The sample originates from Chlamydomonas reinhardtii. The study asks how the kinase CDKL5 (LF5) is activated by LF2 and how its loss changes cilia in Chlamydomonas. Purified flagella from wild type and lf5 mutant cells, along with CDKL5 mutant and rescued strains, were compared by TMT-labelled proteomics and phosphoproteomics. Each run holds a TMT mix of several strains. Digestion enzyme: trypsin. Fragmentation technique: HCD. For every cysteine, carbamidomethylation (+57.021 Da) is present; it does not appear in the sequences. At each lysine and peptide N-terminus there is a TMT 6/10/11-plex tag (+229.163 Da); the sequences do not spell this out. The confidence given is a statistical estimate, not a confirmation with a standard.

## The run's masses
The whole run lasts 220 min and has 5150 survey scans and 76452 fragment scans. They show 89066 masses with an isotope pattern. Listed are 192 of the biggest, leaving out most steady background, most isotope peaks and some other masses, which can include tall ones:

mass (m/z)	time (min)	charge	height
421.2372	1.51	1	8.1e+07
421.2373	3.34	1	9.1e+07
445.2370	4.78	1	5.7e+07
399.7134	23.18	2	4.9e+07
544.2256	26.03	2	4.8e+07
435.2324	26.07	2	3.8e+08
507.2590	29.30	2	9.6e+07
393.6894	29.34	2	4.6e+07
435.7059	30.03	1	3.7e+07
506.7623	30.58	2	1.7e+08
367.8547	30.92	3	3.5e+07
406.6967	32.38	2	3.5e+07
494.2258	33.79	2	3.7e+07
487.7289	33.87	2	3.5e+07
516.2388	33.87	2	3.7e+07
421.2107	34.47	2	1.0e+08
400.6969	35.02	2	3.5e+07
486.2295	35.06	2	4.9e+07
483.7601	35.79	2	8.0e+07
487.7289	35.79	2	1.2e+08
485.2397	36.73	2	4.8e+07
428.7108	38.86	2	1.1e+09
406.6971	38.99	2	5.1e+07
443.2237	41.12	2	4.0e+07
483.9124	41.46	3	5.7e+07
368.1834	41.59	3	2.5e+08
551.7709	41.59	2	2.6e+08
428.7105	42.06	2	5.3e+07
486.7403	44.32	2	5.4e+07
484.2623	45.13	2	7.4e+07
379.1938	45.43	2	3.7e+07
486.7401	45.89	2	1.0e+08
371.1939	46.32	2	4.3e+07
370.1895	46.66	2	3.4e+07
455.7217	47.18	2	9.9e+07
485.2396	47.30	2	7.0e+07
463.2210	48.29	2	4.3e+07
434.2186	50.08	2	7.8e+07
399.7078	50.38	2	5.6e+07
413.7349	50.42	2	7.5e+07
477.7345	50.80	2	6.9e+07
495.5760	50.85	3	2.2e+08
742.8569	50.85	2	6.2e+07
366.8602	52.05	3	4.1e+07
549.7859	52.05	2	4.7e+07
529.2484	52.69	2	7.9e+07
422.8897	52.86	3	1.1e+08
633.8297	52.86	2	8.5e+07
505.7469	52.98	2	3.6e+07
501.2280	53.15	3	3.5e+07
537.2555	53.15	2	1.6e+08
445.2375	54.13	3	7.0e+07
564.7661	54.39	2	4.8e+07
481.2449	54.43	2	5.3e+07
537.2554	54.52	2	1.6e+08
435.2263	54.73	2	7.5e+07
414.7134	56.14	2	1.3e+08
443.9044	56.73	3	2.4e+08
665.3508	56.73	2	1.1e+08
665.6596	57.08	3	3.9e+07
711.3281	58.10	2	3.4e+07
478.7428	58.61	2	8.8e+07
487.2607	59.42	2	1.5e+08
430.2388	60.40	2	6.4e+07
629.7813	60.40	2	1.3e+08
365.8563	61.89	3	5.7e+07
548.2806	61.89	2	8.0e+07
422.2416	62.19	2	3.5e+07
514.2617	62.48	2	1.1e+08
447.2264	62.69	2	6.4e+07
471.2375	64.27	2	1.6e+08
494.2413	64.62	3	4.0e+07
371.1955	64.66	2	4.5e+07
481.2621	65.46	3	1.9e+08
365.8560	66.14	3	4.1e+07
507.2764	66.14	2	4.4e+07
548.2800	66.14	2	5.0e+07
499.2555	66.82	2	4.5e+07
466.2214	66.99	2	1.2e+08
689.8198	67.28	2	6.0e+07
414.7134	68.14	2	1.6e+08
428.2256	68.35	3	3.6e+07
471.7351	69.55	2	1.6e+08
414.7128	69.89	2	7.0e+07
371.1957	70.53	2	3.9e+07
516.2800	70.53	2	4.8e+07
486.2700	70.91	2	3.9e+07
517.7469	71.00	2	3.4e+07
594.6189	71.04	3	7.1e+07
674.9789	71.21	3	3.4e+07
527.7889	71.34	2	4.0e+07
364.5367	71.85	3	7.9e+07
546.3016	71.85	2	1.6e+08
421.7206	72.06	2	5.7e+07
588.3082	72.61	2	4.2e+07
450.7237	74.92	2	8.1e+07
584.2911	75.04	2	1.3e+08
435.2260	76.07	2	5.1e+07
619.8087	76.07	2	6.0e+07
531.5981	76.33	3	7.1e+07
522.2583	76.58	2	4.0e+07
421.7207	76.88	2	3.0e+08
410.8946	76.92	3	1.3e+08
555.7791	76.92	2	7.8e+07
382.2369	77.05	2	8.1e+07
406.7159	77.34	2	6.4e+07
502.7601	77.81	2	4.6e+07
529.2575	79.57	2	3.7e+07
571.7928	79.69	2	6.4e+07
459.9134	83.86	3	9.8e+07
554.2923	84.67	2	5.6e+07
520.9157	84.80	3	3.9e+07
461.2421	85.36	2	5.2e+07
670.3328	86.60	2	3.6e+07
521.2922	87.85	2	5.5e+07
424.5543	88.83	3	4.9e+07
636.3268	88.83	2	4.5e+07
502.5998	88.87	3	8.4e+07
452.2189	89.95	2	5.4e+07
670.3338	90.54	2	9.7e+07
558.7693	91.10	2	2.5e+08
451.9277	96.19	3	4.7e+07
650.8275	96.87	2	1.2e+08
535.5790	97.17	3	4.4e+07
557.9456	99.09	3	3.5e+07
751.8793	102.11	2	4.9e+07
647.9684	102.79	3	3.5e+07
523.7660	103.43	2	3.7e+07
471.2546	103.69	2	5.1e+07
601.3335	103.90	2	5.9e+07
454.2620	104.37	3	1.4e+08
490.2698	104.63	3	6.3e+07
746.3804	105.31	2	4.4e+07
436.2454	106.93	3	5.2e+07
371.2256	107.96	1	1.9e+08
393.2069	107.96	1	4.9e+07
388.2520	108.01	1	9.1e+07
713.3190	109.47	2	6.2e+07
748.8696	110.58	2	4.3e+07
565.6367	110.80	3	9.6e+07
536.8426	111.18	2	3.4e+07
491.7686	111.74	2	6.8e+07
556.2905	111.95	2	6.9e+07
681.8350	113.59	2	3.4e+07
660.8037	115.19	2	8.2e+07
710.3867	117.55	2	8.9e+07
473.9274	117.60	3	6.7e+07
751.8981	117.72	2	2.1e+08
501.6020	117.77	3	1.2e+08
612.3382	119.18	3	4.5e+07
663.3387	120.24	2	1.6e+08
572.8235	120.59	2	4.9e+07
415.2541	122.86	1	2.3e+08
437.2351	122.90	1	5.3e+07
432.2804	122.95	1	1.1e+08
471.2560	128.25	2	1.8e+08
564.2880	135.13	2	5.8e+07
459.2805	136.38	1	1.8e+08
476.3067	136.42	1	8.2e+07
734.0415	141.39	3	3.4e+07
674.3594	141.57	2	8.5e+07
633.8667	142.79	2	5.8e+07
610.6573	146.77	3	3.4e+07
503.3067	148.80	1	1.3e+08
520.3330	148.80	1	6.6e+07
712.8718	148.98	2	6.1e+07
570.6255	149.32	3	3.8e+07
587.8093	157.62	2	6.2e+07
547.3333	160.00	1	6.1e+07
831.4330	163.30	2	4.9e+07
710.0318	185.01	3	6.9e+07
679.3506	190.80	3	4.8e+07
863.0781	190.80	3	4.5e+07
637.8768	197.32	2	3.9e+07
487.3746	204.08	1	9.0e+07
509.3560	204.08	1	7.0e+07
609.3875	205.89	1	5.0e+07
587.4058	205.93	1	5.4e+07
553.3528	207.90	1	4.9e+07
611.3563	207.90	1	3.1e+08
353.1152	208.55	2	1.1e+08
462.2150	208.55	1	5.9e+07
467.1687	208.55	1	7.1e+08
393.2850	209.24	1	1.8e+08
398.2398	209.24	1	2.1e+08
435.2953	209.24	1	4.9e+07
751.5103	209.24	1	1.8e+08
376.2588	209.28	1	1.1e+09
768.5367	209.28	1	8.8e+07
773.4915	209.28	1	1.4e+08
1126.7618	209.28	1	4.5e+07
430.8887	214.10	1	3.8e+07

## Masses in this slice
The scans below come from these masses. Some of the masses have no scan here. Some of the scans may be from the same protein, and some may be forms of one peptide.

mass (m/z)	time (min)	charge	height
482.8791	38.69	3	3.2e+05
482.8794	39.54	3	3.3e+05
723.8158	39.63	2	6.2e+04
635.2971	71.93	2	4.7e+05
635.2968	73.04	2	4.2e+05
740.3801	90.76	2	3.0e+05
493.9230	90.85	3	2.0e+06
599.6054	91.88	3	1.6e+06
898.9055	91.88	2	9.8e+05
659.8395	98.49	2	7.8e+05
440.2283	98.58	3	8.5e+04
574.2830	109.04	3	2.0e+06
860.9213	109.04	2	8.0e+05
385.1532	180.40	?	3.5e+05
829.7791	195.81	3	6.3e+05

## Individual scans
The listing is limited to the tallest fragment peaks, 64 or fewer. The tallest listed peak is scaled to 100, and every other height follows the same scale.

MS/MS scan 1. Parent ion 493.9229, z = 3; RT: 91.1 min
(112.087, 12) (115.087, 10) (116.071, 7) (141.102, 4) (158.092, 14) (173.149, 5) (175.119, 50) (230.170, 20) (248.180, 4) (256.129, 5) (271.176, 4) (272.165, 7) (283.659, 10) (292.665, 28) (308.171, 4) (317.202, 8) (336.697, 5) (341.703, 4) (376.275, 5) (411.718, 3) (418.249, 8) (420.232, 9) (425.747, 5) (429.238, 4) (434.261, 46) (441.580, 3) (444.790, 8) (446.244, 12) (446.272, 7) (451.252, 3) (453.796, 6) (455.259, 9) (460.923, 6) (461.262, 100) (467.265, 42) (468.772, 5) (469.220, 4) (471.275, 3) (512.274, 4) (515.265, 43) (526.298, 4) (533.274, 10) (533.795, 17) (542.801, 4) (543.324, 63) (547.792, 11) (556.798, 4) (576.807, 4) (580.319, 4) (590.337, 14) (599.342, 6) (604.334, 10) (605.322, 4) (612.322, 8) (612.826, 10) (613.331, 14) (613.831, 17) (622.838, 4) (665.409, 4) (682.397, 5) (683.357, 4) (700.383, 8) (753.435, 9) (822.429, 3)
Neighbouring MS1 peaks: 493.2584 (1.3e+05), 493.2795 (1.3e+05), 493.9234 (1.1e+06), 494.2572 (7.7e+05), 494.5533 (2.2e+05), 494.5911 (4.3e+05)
Best candidate: SES[Phospho]PARPSALR (confident, 99%)
Protein: Uncharacterized protein (CHLRE_06g291850v5, A0A2K3DQB9)
Annotation: 175.119 y1+ | 446.272 y4+ | 543.324 y5+ | 272.165 y5++ | 434.261 y8++ | 317.202 b1+ | 446.244 b2+ | 469.220 b6++ | 158.092 y1-NH3+ | 271.176 y2-NH3+ | 526.298 y5-NH3+ | 682.397 y6-NH3+ | 341.703 y6-NH3++ | 753.435 y7-NH3+ | 425.747 y8-NH3++ | 468.772 y9-H3PO4++ | 515.265 b3-H3PO4+ | 612.322 b4-H3PO4+ | 683.357 b5-H3PO4+ | 420.232 b6-H3PO4++ | 512.274 b8-H3PO4++ | 547.792 b9-H3PO4++ | 604.334 b10-H3PO4++ | 418.249 a2+ | 461.262 p-H3PO4+++ | 256.129 int. PSA | 580.319 int. PARPSA | 112.087 R-NH3 immonium | 230.170 tag ion

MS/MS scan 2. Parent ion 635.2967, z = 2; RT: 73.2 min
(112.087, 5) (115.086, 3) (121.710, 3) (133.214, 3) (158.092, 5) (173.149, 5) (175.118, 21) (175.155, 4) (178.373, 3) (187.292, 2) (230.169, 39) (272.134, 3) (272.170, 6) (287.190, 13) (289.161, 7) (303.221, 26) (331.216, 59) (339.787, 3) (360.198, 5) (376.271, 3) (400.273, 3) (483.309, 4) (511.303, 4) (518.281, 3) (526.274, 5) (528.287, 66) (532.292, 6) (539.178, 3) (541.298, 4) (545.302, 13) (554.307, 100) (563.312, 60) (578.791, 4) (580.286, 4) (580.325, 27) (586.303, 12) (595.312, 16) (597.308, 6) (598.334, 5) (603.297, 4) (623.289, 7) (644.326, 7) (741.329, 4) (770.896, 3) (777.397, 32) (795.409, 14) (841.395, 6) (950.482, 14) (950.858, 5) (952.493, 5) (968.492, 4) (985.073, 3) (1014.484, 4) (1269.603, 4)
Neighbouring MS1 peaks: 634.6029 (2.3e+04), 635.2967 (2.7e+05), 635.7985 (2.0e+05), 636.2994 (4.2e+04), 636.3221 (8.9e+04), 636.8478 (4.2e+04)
Best candidate: TPM[Oxidation]S[Phospho]PAAGGR (confident, 99%)
Protein: Flagellar associated protein (CHLRE_10g454700v5, A0A2K3DBF1)
Annotation: 175.118 y1+ | 289.161 y3+ | 360.198 y4+ | 528.287 y6+ | 331.216 b1+ | 158.092 y1-NH3+ | 272.134 y3-NH3+ | 597.308 y7-H3PO4+ | 841.395 y9-H3PO4+ | 511.303 b3-CH4SO+ | 644.326 b4-H3PO4+ | 303.221 a1+ | 400.273 a2+ | 586.303 p-H3PO4++ | 603.297 p-CH4SO++ | 112.087 R-NH3 immonium | 230.169 tag ion

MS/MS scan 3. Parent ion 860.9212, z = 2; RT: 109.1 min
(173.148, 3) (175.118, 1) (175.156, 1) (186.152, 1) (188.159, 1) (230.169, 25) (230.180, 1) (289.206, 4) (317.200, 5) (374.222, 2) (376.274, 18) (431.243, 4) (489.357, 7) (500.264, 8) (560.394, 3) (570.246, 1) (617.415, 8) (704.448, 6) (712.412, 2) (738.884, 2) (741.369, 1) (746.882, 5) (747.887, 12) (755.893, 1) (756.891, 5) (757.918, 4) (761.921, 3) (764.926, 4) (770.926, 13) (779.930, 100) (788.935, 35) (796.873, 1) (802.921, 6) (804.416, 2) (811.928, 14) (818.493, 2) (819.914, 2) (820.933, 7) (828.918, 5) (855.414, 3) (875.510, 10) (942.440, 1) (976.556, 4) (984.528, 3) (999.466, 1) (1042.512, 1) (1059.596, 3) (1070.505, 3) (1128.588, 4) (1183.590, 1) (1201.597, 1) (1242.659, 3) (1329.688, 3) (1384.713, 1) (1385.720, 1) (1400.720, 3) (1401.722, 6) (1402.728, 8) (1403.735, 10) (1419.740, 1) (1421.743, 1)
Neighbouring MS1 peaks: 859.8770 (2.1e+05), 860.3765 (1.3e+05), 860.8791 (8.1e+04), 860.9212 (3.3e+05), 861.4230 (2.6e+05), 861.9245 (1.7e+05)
Best candidate: SGGS[Phospho]M[Oxidation]TGNSGALK (confident, 99%)
Protein: Uncharacterized protein (CHLRE_06g291850v5, A0A2K3DQB9)
Annotation: 376.274 y1+ | 489.357 y2+ | 560.394 y3+ | 617.415 y4+ | 704.448 y5+ | 818.493 y6+ | 875.510 y7+ | 976.556 y8+ | 317.200 b1+ | 374.222 b2+ | 431.243 b3+ | 1059.596 y9-CH4SO+ | 500.264 b4-H3PO4+ | 289.206 a1+ | 811.928 p-H3PO4++ | 828.918 p-CH4SO++ | 230.169 tag ion

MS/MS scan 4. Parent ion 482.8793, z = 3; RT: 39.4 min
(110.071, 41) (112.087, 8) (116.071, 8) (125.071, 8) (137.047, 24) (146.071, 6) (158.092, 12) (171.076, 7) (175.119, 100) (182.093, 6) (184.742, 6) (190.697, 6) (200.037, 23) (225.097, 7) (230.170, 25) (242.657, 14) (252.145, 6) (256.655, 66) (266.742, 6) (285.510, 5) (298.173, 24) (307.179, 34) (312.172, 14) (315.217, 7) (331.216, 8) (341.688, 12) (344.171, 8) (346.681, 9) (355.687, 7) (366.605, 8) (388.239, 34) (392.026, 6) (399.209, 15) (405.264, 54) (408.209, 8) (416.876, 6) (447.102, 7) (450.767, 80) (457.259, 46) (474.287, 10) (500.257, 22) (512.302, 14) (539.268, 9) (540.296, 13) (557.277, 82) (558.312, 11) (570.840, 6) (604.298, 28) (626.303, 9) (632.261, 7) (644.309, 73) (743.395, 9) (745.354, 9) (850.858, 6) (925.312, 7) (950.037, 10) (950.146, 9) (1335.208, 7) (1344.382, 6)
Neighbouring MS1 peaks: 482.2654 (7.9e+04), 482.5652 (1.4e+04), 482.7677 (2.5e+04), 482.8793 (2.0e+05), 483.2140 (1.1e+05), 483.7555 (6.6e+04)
Best candidate: TGS[Phospho]M[Oxidation]TSGTSHR (confident, 98%)
Protein: Uncharacterized protein (CHLRE_06g291850v5, A0A2K3DQB9)
Annotation: 175.119 y1+ | 312.172 y2+ | 399.209 y3+ | 500.257 y4+ | 557.277 y5+ | 644.309 y6+ | 745.354 y7+ | 331.216 b1+ | 388.239 b2+ | 158.092 y1-NH3+ | 539.268 y5-H2O+ | 626.303 y6-H2O+ | 457.259 b3-H3PO4+ | 604.298 b4-H3PO4+ | 225.097 int. SH | 110.071 H immonium | 112.087 R-NH3 immonium | 230.170 tag ion

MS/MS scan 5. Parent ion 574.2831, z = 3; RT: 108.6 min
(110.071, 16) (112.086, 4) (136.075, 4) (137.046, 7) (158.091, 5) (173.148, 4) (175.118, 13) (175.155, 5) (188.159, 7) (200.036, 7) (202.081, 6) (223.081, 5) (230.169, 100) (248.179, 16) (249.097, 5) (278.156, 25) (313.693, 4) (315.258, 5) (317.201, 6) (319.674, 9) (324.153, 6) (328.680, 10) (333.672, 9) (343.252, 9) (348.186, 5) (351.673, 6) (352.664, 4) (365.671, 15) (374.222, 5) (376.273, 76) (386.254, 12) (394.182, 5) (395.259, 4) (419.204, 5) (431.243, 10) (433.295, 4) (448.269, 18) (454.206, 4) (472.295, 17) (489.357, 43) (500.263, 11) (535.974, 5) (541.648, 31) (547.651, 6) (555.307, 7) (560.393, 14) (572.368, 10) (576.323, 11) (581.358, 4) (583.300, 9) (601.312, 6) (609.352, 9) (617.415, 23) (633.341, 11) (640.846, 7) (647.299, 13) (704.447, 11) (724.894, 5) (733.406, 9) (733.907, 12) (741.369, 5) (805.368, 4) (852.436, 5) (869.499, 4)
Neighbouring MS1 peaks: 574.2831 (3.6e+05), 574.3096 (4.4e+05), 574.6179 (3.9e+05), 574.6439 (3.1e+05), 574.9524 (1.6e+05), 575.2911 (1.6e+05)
The same neutral mass as scan 3, at another charge. Recurring here: that scan's b1+, b2+, b3+, y1+, y2+, y3+, y4+ and y5+.
Best candidate: SGGS[Phospho]M[Oxidation]TGNSGALK (fairly confident, 95%)
Protein: Uncharacterized protein (CHLRE_06g291850v5, A0A2K3DQB9)
Annotation: 376.273 y1+ | 489.357 y2+ | 560.393 y3+ | 617.415 y4+ | 704.447 y5+ | 317.201 b1+ | 374.222 b2+ | 431.243 b3+ | 500.263 b4-H3PO4+ | 647.299 b5-H3PO4+ | 805.368 b7-H3PO4+ | 230.169 tag ion

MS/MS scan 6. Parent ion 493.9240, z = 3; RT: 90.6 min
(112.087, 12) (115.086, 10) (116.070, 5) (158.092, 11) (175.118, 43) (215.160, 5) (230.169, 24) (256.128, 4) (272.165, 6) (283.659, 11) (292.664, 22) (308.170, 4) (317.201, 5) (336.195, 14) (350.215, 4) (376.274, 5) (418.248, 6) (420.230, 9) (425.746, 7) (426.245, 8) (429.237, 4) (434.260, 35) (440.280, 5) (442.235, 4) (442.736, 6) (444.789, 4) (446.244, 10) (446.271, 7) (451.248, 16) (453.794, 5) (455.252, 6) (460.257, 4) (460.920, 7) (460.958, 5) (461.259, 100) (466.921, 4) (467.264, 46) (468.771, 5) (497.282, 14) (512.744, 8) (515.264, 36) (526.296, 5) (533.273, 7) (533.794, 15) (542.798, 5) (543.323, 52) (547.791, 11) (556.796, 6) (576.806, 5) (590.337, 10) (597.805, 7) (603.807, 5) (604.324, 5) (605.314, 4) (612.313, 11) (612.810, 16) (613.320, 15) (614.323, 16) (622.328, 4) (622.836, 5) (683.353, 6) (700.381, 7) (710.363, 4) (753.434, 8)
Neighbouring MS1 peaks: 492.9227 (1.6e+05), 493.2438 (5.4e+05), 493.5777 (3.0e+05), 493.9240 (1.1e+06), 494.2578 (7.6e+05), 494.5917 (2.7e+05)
The same precursor as scan 1. The peaks in common include that scan's b1+, b2+, y1+, y4+, y5+, y5++ and y8++.
Best candidate: SES[Phospho]PARPSALR (confident, 99%)
Protein: Uncharacterized protein (CHLRE_06g291850v5, A0A2K3DQB9)
Annotation: 175.118 y1+ | 446.271 y4+ | 543.323 y5+ | 272.165 y5++ | 350.215 y6++ | 434.260 y8++ | 317.201 b1+ | 446.244 b2+ | 158.092 y1-NH3+ | 526.296 y5-NH3+ | 753.434 y7-NH3+ | 425.746 y8-NH3++ | 468.771 y9-H3PO4++ | 515.264 b3-H3PO4+ | 612.313 b4-H3PO4+ | 683.353 b5-H3PO4+ | 420.230 b6-H3PO4++ | 547.791 b9-H3PO4++ | 418.248 a2+ | 461.259 p-H3PO4+++ | 256.128 int. PSA | 112.087 R-NH3 immonium | 230.169 tag ion

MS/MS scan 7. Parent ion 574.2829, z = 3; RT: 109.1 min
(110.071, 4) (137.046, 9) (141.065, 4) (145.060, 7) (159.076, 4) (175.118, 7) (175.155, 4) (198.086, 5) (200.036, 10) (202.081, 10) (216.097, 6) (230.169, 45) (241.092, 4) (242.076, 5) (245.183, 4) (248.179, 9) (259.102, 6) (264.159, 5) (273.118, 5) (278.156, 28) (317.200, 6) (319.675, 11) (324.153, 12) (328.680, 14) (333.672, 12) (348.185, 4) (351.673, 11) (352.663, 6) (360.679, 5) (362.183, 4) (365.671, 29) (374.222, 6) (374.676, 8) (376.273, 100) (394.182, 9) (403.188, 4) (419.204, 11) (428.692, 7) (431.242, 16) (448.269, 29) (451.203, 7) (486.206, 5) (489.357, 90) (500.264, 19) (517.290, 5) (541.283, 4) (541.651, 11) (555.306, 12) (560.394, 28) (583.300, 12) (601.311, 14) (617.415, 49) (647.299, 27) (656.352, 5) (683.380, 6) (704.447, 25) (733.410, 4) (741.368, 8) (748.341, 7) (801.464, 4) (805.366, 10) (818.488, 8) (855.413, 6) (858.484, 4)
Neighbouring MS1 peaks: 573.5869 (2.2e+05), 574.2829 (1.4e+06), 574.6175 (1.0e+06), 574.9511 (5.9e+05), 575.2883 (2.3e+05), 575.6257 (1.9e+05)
Same precursor as scan 5. Shared peaks include that scan's b1+, b2+, b3+, y1+, y2+, y3+, y4+ and y5+.
Best candidate: SGGS[Phospho]M[Oxidation]TGNSGALK (confident, 98%)
Protein: Uncharacterized protein (CHLRE_06g291850v5, A0A2K3DQB9)
Annotation: 376.273 y1+ | 489.357 y2+ | 245.183 y2++ | 560.394 y3+ | 617.415 y4+ | 704.447 y5+ | 818.488 y6+ | 317.200 b1+ | 374.222 b2+ | 431.242 b3+ | 801.464 y6-NH3+ | 858.484 y7-NH3+ | 500.264 b4-H3PO4+ | 647.299 b5-H3PO4+ | 748.341 b6-H3PO4+ | 805.366 b7-H3PO4+ | 141.065 int. TG-H2O | 145.060 int. SG | 159.076 int. TG | 198.086 int. SGA-H2O | 202.081 int. NS | 216.097 int. SGA | 241.092 int. GNS-H2O | 259.102 int. GNS | 273.118 int. TGN | 230.169 tag ion

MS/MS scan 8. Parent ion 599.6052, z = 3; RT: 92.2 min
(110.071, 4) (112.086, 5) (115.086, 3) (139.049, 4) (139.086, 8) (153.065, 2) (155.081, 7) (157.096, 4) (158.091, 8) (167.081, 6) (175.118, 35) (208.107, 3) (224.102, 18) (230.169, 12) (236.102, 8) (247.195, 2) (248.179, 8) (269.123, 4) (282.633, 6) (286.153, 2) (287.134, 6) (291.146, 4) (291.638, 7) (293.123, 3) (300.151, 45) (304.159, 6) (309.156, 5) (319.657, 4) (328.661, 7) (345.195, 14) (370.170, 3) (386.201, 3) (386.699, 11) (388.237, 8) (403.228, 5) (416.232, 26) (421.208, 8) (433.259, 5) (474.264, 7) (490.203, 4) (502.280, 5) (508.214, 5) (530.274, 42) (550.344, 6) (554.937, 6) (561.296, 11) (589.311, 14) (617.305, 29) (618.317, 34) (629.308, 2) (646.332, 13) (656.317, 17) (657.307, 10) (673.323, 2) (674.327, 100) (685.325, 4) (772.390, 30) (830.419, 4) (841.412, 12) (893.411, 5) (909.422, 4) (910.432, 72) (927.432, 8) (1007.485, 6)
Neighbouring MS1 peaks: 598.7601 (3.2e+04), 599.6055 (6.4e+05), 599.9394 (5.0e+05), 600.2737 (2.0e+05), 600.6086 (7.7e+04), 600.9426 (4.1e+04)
Best candidate: DANSGPSS[Phospho]PGGSAVER (confident, 98%)
Protein: Uncharacterized protein (CHLRE_06g291850v5, A0A2K3DQB9)
Annotation: 175.118 y1+ | 304.159 y2+ | 403.228 y3+ | 474.264 y4+ | 561.296 y5+ | 618.317 y6+ | 772.390 y8+ | 386.699 y8++ | 345.195 b1+ | 416.232 b2+ | 530.274 b3+ | 617.305 b4+ | 674.327 b5+ | 158.091 y1-NH3+ | 286.153 y2-H2O+ | 287.134 y2-NH3+ | 386.201 y3-NH3+ | 841.412 y9-H3PO4+ | 421.208 y9-H3PO4++ | 656.317 b5-H2O+ | 657.307 b5-NH3+ | 927.432 b8-H3PO4+ | 388.237 a2+ | 502.280 a3+ | 589.311 a4+ | 646.332 a5+ | 155.081 int. GP | 300.151 int. AVE | 370.170 int. PGGSA | 112.086 R-NH3 immonium | 230.169 tag ion

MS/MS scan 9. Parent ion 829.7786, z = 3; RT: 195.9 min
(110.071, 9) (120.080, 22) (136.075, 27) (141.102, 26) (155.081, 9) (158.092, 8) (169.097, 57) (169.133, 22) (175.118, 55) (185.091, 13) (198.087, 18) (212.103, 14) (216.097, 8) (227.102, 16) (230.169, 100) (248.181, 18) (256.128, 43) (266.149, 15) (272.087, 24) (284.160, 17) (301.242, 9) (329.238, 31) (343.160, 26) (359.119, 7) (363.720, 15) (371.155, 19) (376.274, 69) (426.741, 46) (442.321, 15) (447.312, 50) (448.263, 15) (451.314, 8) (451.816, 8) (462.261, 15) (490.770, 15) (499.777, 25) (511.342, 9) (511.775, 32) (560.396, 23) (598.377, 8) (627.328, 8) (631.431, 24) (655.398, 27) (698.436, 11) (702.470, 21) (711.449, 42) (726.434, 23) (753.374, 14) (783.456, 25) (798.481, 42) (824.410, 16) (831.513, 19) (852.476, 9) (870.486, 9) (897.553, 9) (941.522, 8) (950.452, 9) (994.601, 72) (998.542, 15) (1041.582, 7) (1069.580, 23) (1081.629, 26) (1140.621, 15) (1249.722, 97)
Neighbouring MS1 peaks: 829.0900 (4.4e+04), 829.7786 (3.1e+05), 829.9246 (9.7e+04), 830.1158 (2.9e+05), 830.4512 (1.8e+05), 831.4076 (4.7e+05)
Best candidate: VLS[Phospho]SGAGSAGAAPASPVSPALLAAR (leaning, 80%); alternatively VLSS[Phospho]GAGSAGAAPASPVSPALLAAR (doubtful, 15%)
Protein: Flagellar associated protein (CHLRE_10g454700v5, A0A2K3DBF1)
Annotation for the leading candidate: 175.118 y1+ | 711.449 y7+ | 798.481 y8+ | 897.553 y9+ | 994.601 y10+ | 1081.629 y11+ | 1249.722 y13+ | 329.238 b1+ | 442.321 b2+ | 753.374 b5+ | 824.410 b6+ | 158.092 y1-NH3+ | 511.342 b3-H3PO4+ | 598.377 b4-H3PO4+ | 655.398 b5-H3PO4+ | 726.434 b6-H3PO4+ | 783.456 b7-H3PO4+ | 870.486 b8-H3PO4+ | 950.452 b8-H2O+ | 941.522 b9-H3PO4+ | 998.542 b10-H3PO4+ | 1069.580 b11-H3PO4+ | 1140.621 b12-H3PO4+ | 301.242 a1+ | 198.087 int. SGA-H2O | 216.097 int. SGA | 256.128 int. PAS | 266.149 int. SPV-H2O | 284.160 int. SPV | 230.169 tag ion

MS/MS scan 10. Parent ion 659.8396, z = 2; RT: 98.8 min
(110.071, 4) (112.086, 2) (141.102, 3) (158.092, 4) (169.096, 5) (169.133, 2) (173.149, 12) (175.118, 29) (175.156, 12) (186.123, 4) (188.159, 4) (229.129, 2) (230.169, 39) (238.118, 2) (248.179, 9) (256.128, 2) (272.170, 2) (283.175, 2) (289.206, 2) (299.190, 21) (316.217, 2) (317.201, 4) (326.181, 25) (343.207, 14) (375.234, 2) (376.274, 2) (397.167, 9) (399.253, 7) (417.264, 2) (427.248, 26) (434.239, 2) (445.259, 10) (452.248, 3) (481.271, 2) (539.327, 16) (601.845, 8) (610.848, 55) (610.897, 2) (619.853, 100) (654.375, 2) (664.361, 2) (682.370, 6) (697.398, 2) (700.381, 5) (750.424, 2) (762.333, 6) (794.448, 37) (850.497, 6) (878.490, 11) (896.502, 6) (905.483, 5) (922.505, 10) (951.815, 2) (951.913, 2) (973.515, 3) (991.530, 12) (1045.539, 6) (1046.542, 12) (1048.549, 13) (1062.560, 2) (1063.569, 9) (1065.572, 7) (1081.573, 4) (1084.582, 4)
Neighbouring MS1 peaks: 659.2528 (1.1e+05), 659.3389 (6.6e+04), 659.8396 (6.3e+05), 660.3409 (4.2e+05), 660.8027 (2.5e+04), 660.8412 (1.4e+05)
Best candidate: S[Phospho]QPGTPVPAR (confident, 99%)
Protein: Uncharacterized protein (CHLRE_06g291850v5, A0A2K3DQB9)
Annotation: 175.118 y1+ | 343.207 y3+ | 539.327 y5+ | 697.398 y7+ | 794.448 y8+ | 922.505 y9+ | 397.167 b1+ | 158.092 y1-NH3+ | 229.129 y2-NH3+ | 326.181 y3-NH3+ | 905.483 y9-NH3+ | 427.248 b2-H3PO4+ | 682.370 b5-H3PO4+ | 762.333 b5-H2O+ | 878.490 b7-H3PO4+ | 610.848 p-H3PO4++ | 141.102 int. PA-CO | 169.096 int. PA | 238.118 int. PGT-H2O | 256.128 int. PGT | 452.248 int. PGTPV | 112.086 R-NH3 immonium | 230.169 tag ion

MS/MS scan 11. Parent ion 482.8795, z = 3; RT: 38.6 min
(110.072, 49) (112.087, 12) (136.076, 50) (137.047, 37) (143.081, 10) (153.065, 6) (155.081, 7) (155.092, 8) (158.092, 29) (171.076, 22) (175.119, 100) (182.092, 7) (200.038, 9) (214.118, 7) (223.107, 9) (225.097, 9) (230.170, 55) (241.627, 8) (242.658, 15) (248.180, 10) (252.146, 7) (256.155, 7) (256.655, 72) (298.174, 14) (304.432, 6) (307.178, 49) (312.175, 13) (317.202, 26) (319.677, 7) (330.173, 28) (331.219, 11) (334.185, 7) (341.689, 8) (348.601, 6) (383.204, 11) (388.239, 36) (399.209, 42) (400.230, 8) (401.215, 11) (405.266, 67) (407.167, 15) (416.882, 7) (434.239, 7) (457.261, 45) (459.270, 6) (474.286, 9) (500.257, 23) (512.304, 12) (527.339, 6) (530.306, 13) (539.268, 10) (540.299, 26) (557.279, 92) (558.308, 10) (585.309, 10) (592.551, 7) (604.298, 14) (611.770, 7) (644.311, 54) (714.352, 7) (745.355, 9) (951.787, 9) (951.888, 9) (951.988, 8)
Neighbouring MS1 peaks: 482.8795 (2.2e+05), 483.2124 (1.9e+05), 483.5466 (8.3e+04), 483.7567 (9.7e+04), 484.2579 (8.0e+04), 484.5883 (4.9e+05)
The same precursor as scan 4. Recurring here: that scan's b2+, y1+, y2+, y3+, y4+, y5+, y6+ and y7+.
Best candidate: TGS[Phospho]M[Oxidation]TSGTSHR (fairly confident, 95%)
Protein: Uncharacterized protein (CHLRE_06g291850v5, A0A2K3DQB9)
Annotation: 175.119 y1+ | 312.175 y2+ | 399.209 y3+ | 500.257 y4+ | 557.279 y5+ | 644.311 y6+ | 745.355 y7+ | 331.219 b1+ | 388.239 b2+ | 158.092 y1-NH3+ | 241.627 y4-H2O++ | 539.268 y5-H2O+ | 457.261 b3-H3PO4+ | 604.298 b4-H3PO4+ | 225.097 int. SH | 110.072 H immonium | 112.087 R-NH3 immonium | 230.170 tag ion

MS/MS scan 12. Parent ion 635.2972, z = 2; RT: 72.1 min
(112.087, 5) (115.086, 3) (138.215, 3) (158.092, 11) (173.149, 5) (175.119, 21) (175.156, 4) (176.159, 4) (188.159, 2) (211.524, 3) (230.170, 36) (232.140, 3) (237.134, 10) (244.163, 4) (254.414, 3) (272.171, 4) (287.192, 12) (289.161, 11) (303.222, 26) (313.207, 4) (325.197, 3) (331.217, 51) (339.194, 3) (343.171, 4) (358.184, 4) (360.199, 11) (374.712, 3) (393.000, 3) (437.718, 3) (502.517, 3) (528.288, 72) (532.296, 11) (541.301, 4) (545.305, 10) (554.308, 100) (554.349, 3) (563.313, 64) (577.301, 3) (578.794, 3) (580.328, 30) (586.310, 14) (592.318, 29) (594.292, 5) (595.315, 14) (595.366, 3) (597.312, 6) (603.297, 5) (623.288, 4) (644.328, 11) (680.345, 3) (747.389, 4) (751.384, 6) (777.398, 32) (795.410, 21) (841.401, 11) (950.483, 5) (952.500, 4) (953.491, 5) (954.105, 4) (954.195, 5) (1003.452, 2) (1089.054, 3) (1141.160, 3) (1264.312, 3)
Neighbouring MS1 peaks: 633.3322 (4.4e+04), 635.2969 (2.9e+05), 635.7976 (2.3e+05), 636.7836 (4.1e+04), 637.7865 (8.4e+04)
Same precursor as scan 2. The peaks in common include scan 2's b1+, y1+, y3+, y4+ and y6+.
Best candidate: TPM[Oxidation]S[Phospho]PAAGGR (confident, 99%)
Protein: Flagellar associated protein (CHLRE_10g454700v5, A0A2K3DBF1)
Annotation: 175.119 y1+ | 232.140 y2+ | 289.161 y3+ | 360.199 y4+ | 528.288 y6+ | 331.217 b1+ | 158.092 y1-NH3+ | 343.171 y4-NH3+ | 597.312 y7-H3PO4+ | 841.401 y9-H3PO4+ | 644.328 b4-H3PO4+ | 303.222 a1+ | 586.310 p-H3PO4++ | 603.297 p-CH4SO++ | 112.087 R-NH3 immonium | 230.170 tag ion

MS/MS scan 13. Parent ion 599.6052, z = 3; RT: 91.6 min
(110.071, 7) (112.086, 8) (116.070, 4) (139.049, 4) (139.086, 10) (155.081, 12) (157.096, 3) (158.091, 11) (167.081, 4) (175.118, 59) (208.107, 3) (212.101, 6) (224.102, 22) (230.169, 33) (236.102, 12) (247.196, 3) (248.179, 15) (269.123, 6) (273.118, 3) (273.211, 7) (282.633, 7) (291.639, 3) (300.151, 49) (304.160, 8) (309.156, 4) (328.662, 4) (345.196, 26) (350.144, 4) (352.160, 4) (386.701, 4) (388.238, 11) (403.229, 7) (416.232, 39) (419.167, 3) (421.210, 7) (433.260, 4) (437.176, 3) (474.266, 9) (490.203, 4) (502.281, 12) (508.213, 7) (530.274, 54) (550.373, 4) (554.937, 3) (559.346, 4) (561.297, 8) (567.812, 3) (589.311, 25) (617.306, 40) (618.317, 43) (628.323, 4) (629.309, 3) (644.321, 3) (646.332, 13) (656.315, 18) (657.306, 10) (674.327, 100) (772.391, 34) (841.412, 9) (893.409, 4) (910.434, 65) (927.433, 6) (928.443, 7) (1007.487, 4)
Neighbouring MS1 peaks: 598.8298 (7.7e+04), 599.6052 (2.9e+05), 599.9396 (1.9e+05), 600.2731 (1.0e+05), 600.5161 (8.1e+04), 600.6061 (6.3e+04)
The same precursor as scan 8. Shared peaks include that scan's y1+, y2+, y3+, y4+, y5+, y6+, y8+ and y8++.
Best candidate: DANSGPSS[Phospho]PGGSAVER (confident, 98%)
Protein: Uncharacterized protein (CHLRE_06g291850v5, A0A2K3DQB9)
Annotation: 175.118 y1+ | 304.160 y2+ | 403.229 y3+ | 474.266 y4+ | 561.297 y5+ | 618.317 y6+ | 772.391 y8+ | 386.701 y8++ | 345.196 b1+ | 416.232 b2+ | 530.274 b3+ | 617.306 b4+ | 674.327 b5+ | 158.091 y1-NH3+ | 841.412 y9-H3PO4+ | 421.210 y9-H3PO4++ | 928.443 y10-H3PO4+ | 656.315 b5-H2O+ | 657.306 b5-NH3+ | 927.433 b8-H3PO4+ | 388.238 a2+ | 502.281 a3+ | 589.311 a4+ | 646.332 a5+ | 155.081 int. GP | 212.101 int. PGG | 273.118 int. ANS | 300.151 int. AVE | 112.086 R-NH3 immonium | 230.169 tag ion

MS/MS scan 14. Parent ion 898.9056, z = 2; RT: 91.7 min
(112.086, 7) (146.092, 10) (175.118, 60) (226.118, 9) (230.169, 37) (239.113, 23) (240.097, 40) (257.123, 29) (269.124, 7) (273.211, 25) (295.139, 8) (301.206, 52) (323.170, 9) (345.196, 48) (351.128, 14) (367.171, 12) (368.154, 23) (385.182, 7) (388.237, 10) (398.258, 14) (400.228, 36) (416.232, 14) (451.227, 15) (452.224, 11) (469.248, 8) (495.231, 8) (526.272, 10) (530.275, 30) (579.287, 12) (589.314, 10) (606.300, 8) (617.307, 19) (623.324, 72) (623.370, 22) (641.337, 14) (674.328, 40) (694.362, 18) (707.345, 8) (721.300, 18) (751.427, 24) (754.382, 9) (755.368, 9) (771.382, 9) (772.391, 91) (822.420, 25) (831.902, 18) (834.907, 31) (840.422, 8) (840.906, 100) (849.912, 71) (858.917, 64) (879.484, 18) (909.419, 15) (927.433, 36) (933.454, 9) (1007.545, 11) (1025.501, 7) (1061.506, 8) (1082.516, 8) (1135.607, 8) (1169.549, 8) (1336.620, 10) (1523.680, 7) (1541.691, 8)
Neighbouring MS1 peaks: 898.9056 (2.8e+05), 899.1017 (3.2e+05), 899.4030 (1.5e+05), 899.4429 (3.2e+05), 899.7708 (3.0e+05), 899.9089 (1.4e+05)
The same neutral mass as scan 8, at another charge. Shared peaks include that scan's b1+, b2+, b3+, b4+, b5+, y1+ and y8+.
Best candidate: DANSGPSS[Phospho]PGGSAVER (fairly confident, 85%); alternatively DANSGPS[Phospho]SPGGSAVER (doubtful, 15%)
Protein: Uncharacterized protein (CHLRE_06g291850v5, A0A2K3DQB9)
Annotation for the leading candidate: 175.118 y1+ | 772.391 y8+ | 345.196 b1+ | 416.232 b2+ | 530.275 b3+ | 617.307 b4+ | 674.328 b5+ | 771.382 b6+ | 754.382 y8-H2O+ | 755.368 y8-NH3+ | 1025.501 y11-H3PO4+ | 1082.516 y12-H3PO4+ | 1169.549 y13-H3PO4+ | 927.433 b8-H3PO4+ | 388.237 a2+ | 589.314 a4+ | 849.912 p-H3PO4++ | 112.086 R-NH3 immonium | 230.169 tag ion

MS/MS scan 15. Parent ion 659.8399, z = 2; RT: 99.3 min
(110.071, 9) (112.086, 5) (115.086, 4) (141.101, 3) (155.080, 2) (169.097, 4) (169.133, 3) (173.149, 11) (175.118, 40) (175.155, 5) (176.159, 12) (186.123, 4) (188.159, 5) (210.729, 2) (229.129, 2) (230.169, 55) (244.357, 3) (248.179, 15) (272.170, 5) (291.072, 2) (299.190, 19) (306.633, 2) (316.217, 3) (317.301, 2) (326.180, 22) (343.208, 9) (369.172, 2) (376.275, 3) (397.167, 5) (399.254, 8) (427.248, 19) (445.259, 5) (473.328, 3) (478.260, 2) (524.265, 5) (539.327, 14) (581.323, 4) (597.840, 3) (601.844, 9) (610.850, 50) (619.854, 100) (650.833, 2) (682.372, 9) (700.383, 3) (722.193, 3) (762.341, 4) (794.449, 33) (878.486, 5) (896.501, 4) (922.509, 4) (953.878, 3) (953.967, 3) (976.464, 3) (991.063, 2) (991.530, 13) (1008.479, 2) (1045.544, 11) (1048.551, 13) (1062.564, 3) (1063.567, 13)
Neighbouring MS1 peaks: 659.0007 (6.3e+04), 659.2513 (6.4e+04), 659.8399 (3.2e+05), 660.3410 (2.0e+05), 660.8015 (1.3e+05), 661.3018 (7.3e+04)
The same precursor as scan 10. Recurring here: that scan's b1+, y1+, y3+, y5+, y8+ and y9+.
Best candidate: S[Phospho]QPGTPVPAR (confident, 99%)
Protein: Uncharacterized protein (CHLRE_06g291850v5, A0A2K3DQB9)
Annotation: 175.118 y1+ | 343.208 y3+ | 539.327 y5+ | 794.449 y8+ | 922.509 y9+ | 397.167 b1+ | 976.464 b7+ | 229.129 y2-NH3+ | 326.180 y3-NH3+ | 427.248 b2-H3PO4+ | 581.323 b4-H3PO4+ | 682.372 b5-H3PO4+ | 762.341 b5-H2O+ | 878.486 b7-H3PO4+ | 369.172 a1+ | 610.850 p-H3PO4++ | 650.833 p-H2O++ | 112.086 R-NH3 immonium | 230.169 tag ion

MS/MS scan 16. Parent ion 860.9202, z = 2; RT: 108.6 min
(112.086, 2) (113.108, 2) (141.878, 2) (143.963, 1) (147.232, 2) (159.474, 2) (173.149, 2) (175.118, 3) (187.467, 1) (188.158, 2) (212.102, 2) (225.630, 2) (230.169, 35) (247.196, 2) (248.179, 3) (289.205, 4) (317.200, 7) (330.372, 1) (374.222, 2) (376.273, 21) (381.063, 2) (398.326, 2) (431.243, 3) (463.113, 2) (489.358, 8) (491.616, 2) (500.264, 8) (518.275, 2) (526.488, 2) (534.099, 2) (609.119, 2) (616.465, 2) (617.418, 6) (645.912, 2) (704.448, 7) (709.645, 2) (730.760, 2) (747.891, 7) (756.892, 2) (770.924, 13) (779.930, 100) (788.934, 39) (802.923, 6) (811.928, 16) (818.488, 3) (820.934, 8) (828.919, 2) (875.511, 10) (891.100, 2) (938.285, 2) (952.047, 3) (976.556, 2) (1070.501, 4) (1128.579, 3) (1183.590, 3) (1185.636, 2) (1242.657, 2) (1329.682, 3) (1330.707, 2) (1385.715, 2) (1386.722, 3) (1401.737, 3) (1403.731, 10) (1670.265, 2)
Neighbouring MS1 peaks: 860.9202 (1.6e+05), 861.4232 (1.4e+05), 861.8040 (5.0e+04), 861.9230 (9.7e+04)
Same neutral mass as scan 7, at another charge. Recurring here: that scan's b1+, b2+, b3+, y1+, y2+, y4+, y5+ and y6+.
Best candidate: SGGS[Phospho]M[Oxidation]TGNSGALK (leaning, 80%); alternatively SGGSM[Oxidation]T[Phospho]GNSGALK (doubtful, 15%)
Protein: Uncharacterized protein (CHLRE_06g291850v5, A0A2K3DQB9)
Annotation for the leading candidate: 376.273 y1+ | 489.358 y2+ | 617.418 y4+ | 704.448 y5+ | 818.488 y6+ | 875.511 y7+ | 976.556 y8+ | 317.200 b1+ | 374.222 b2+ | 431.243 b3+ | 500.264 b4-H3PO4+ | 289.205 a1+ | 811.928 p-H3PO4++ | 828.919 p-CH4SO++ | 230.169 tag ion

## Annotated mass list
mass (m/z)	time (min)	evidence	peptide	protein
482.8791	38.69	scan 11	TGS[Phospho]M[Oxidation]TSGTSHR	Uncharacterized protein (A0A2K3DQB9)
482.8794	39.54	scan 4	TGS[Phospho]M[Oxidation]TSGTSHR	Uncharacterized protein (A0A2K3DQB9)
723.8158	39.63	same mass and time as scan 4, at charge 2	TGS[Phospho]M[Oxidation]TSGTSHR	Uncharacterized protein (A0A2K3DQB9)
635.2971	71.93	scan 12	TPM[Oxidation]S[Phospho]PAAGGR	Flagellar associated protein (A0A2K3DBF1)
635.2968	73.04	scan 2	TPM[Oxidation]S[Phospho]PAAGGR	Flagellar associated protein (A0A2K3DBF1)
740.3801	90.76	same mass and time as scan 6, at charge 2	SES[Phospho]PARPSALR	Uncharacterized protein (A0A2K3DQB9)
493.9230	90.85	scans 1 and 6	SES[Phospho]PARPSALR	Uncharacterized protein (A0A2K3DQB9)
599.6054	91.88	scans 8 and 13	DANSGPSS[Phospho]PGGSAVER	Uncharacterized protein (A0A2K3DQB9)
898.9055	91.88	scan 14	DANSGPSS[Phospho]PGGSAVER (site uncertain)	Uncharacterized protein (A0A2K3DQB9)
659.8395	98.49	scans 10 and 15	S[Phospho]QPGTPVPAR	Uncharacterized protein (A0A2K3DQB9)
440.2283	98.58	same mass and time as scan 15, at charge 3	S[Phospho]QPGTPVPAR	Uncharacterized protein (A0A2K3DQB9)
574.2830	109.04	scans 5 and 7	SGGS[Phospho]M[Oxidation]TGNSGALK	Uncharacterized protein (A0A2K3DQB9)
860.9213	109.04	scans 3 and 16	SGGS[Phospho]M[Oxidation]TGNSGALK	Uncharacterized protein (A0A2K3DQB9)
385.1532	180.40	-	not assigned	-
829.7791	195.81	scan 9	VLS[Phospho]SGAGSAGAAPASPVSPALLAAR (site uncertain)	Flagellar associated protein (A0A2K3DBF1)

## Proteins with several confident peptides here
- Scans 1, 3, 4, 5, 6, 7, 8, 10, 11, 13, 14, 15 and 16: 5 peptides of Uncharacterized protein (CHLRE_06g291850v5, A0A2K3DQB9). These scans cover residues 69-79, 116-126, 128-137 and 158-186 of its 860 residues.
- Scans 2, 9 and 12: 2 peptides of Flagellar associated protein (CHLRE_10g454700v5, A0A2K3DBF1). These scans cover residues 609-618 and 802-826 of its 898 residues.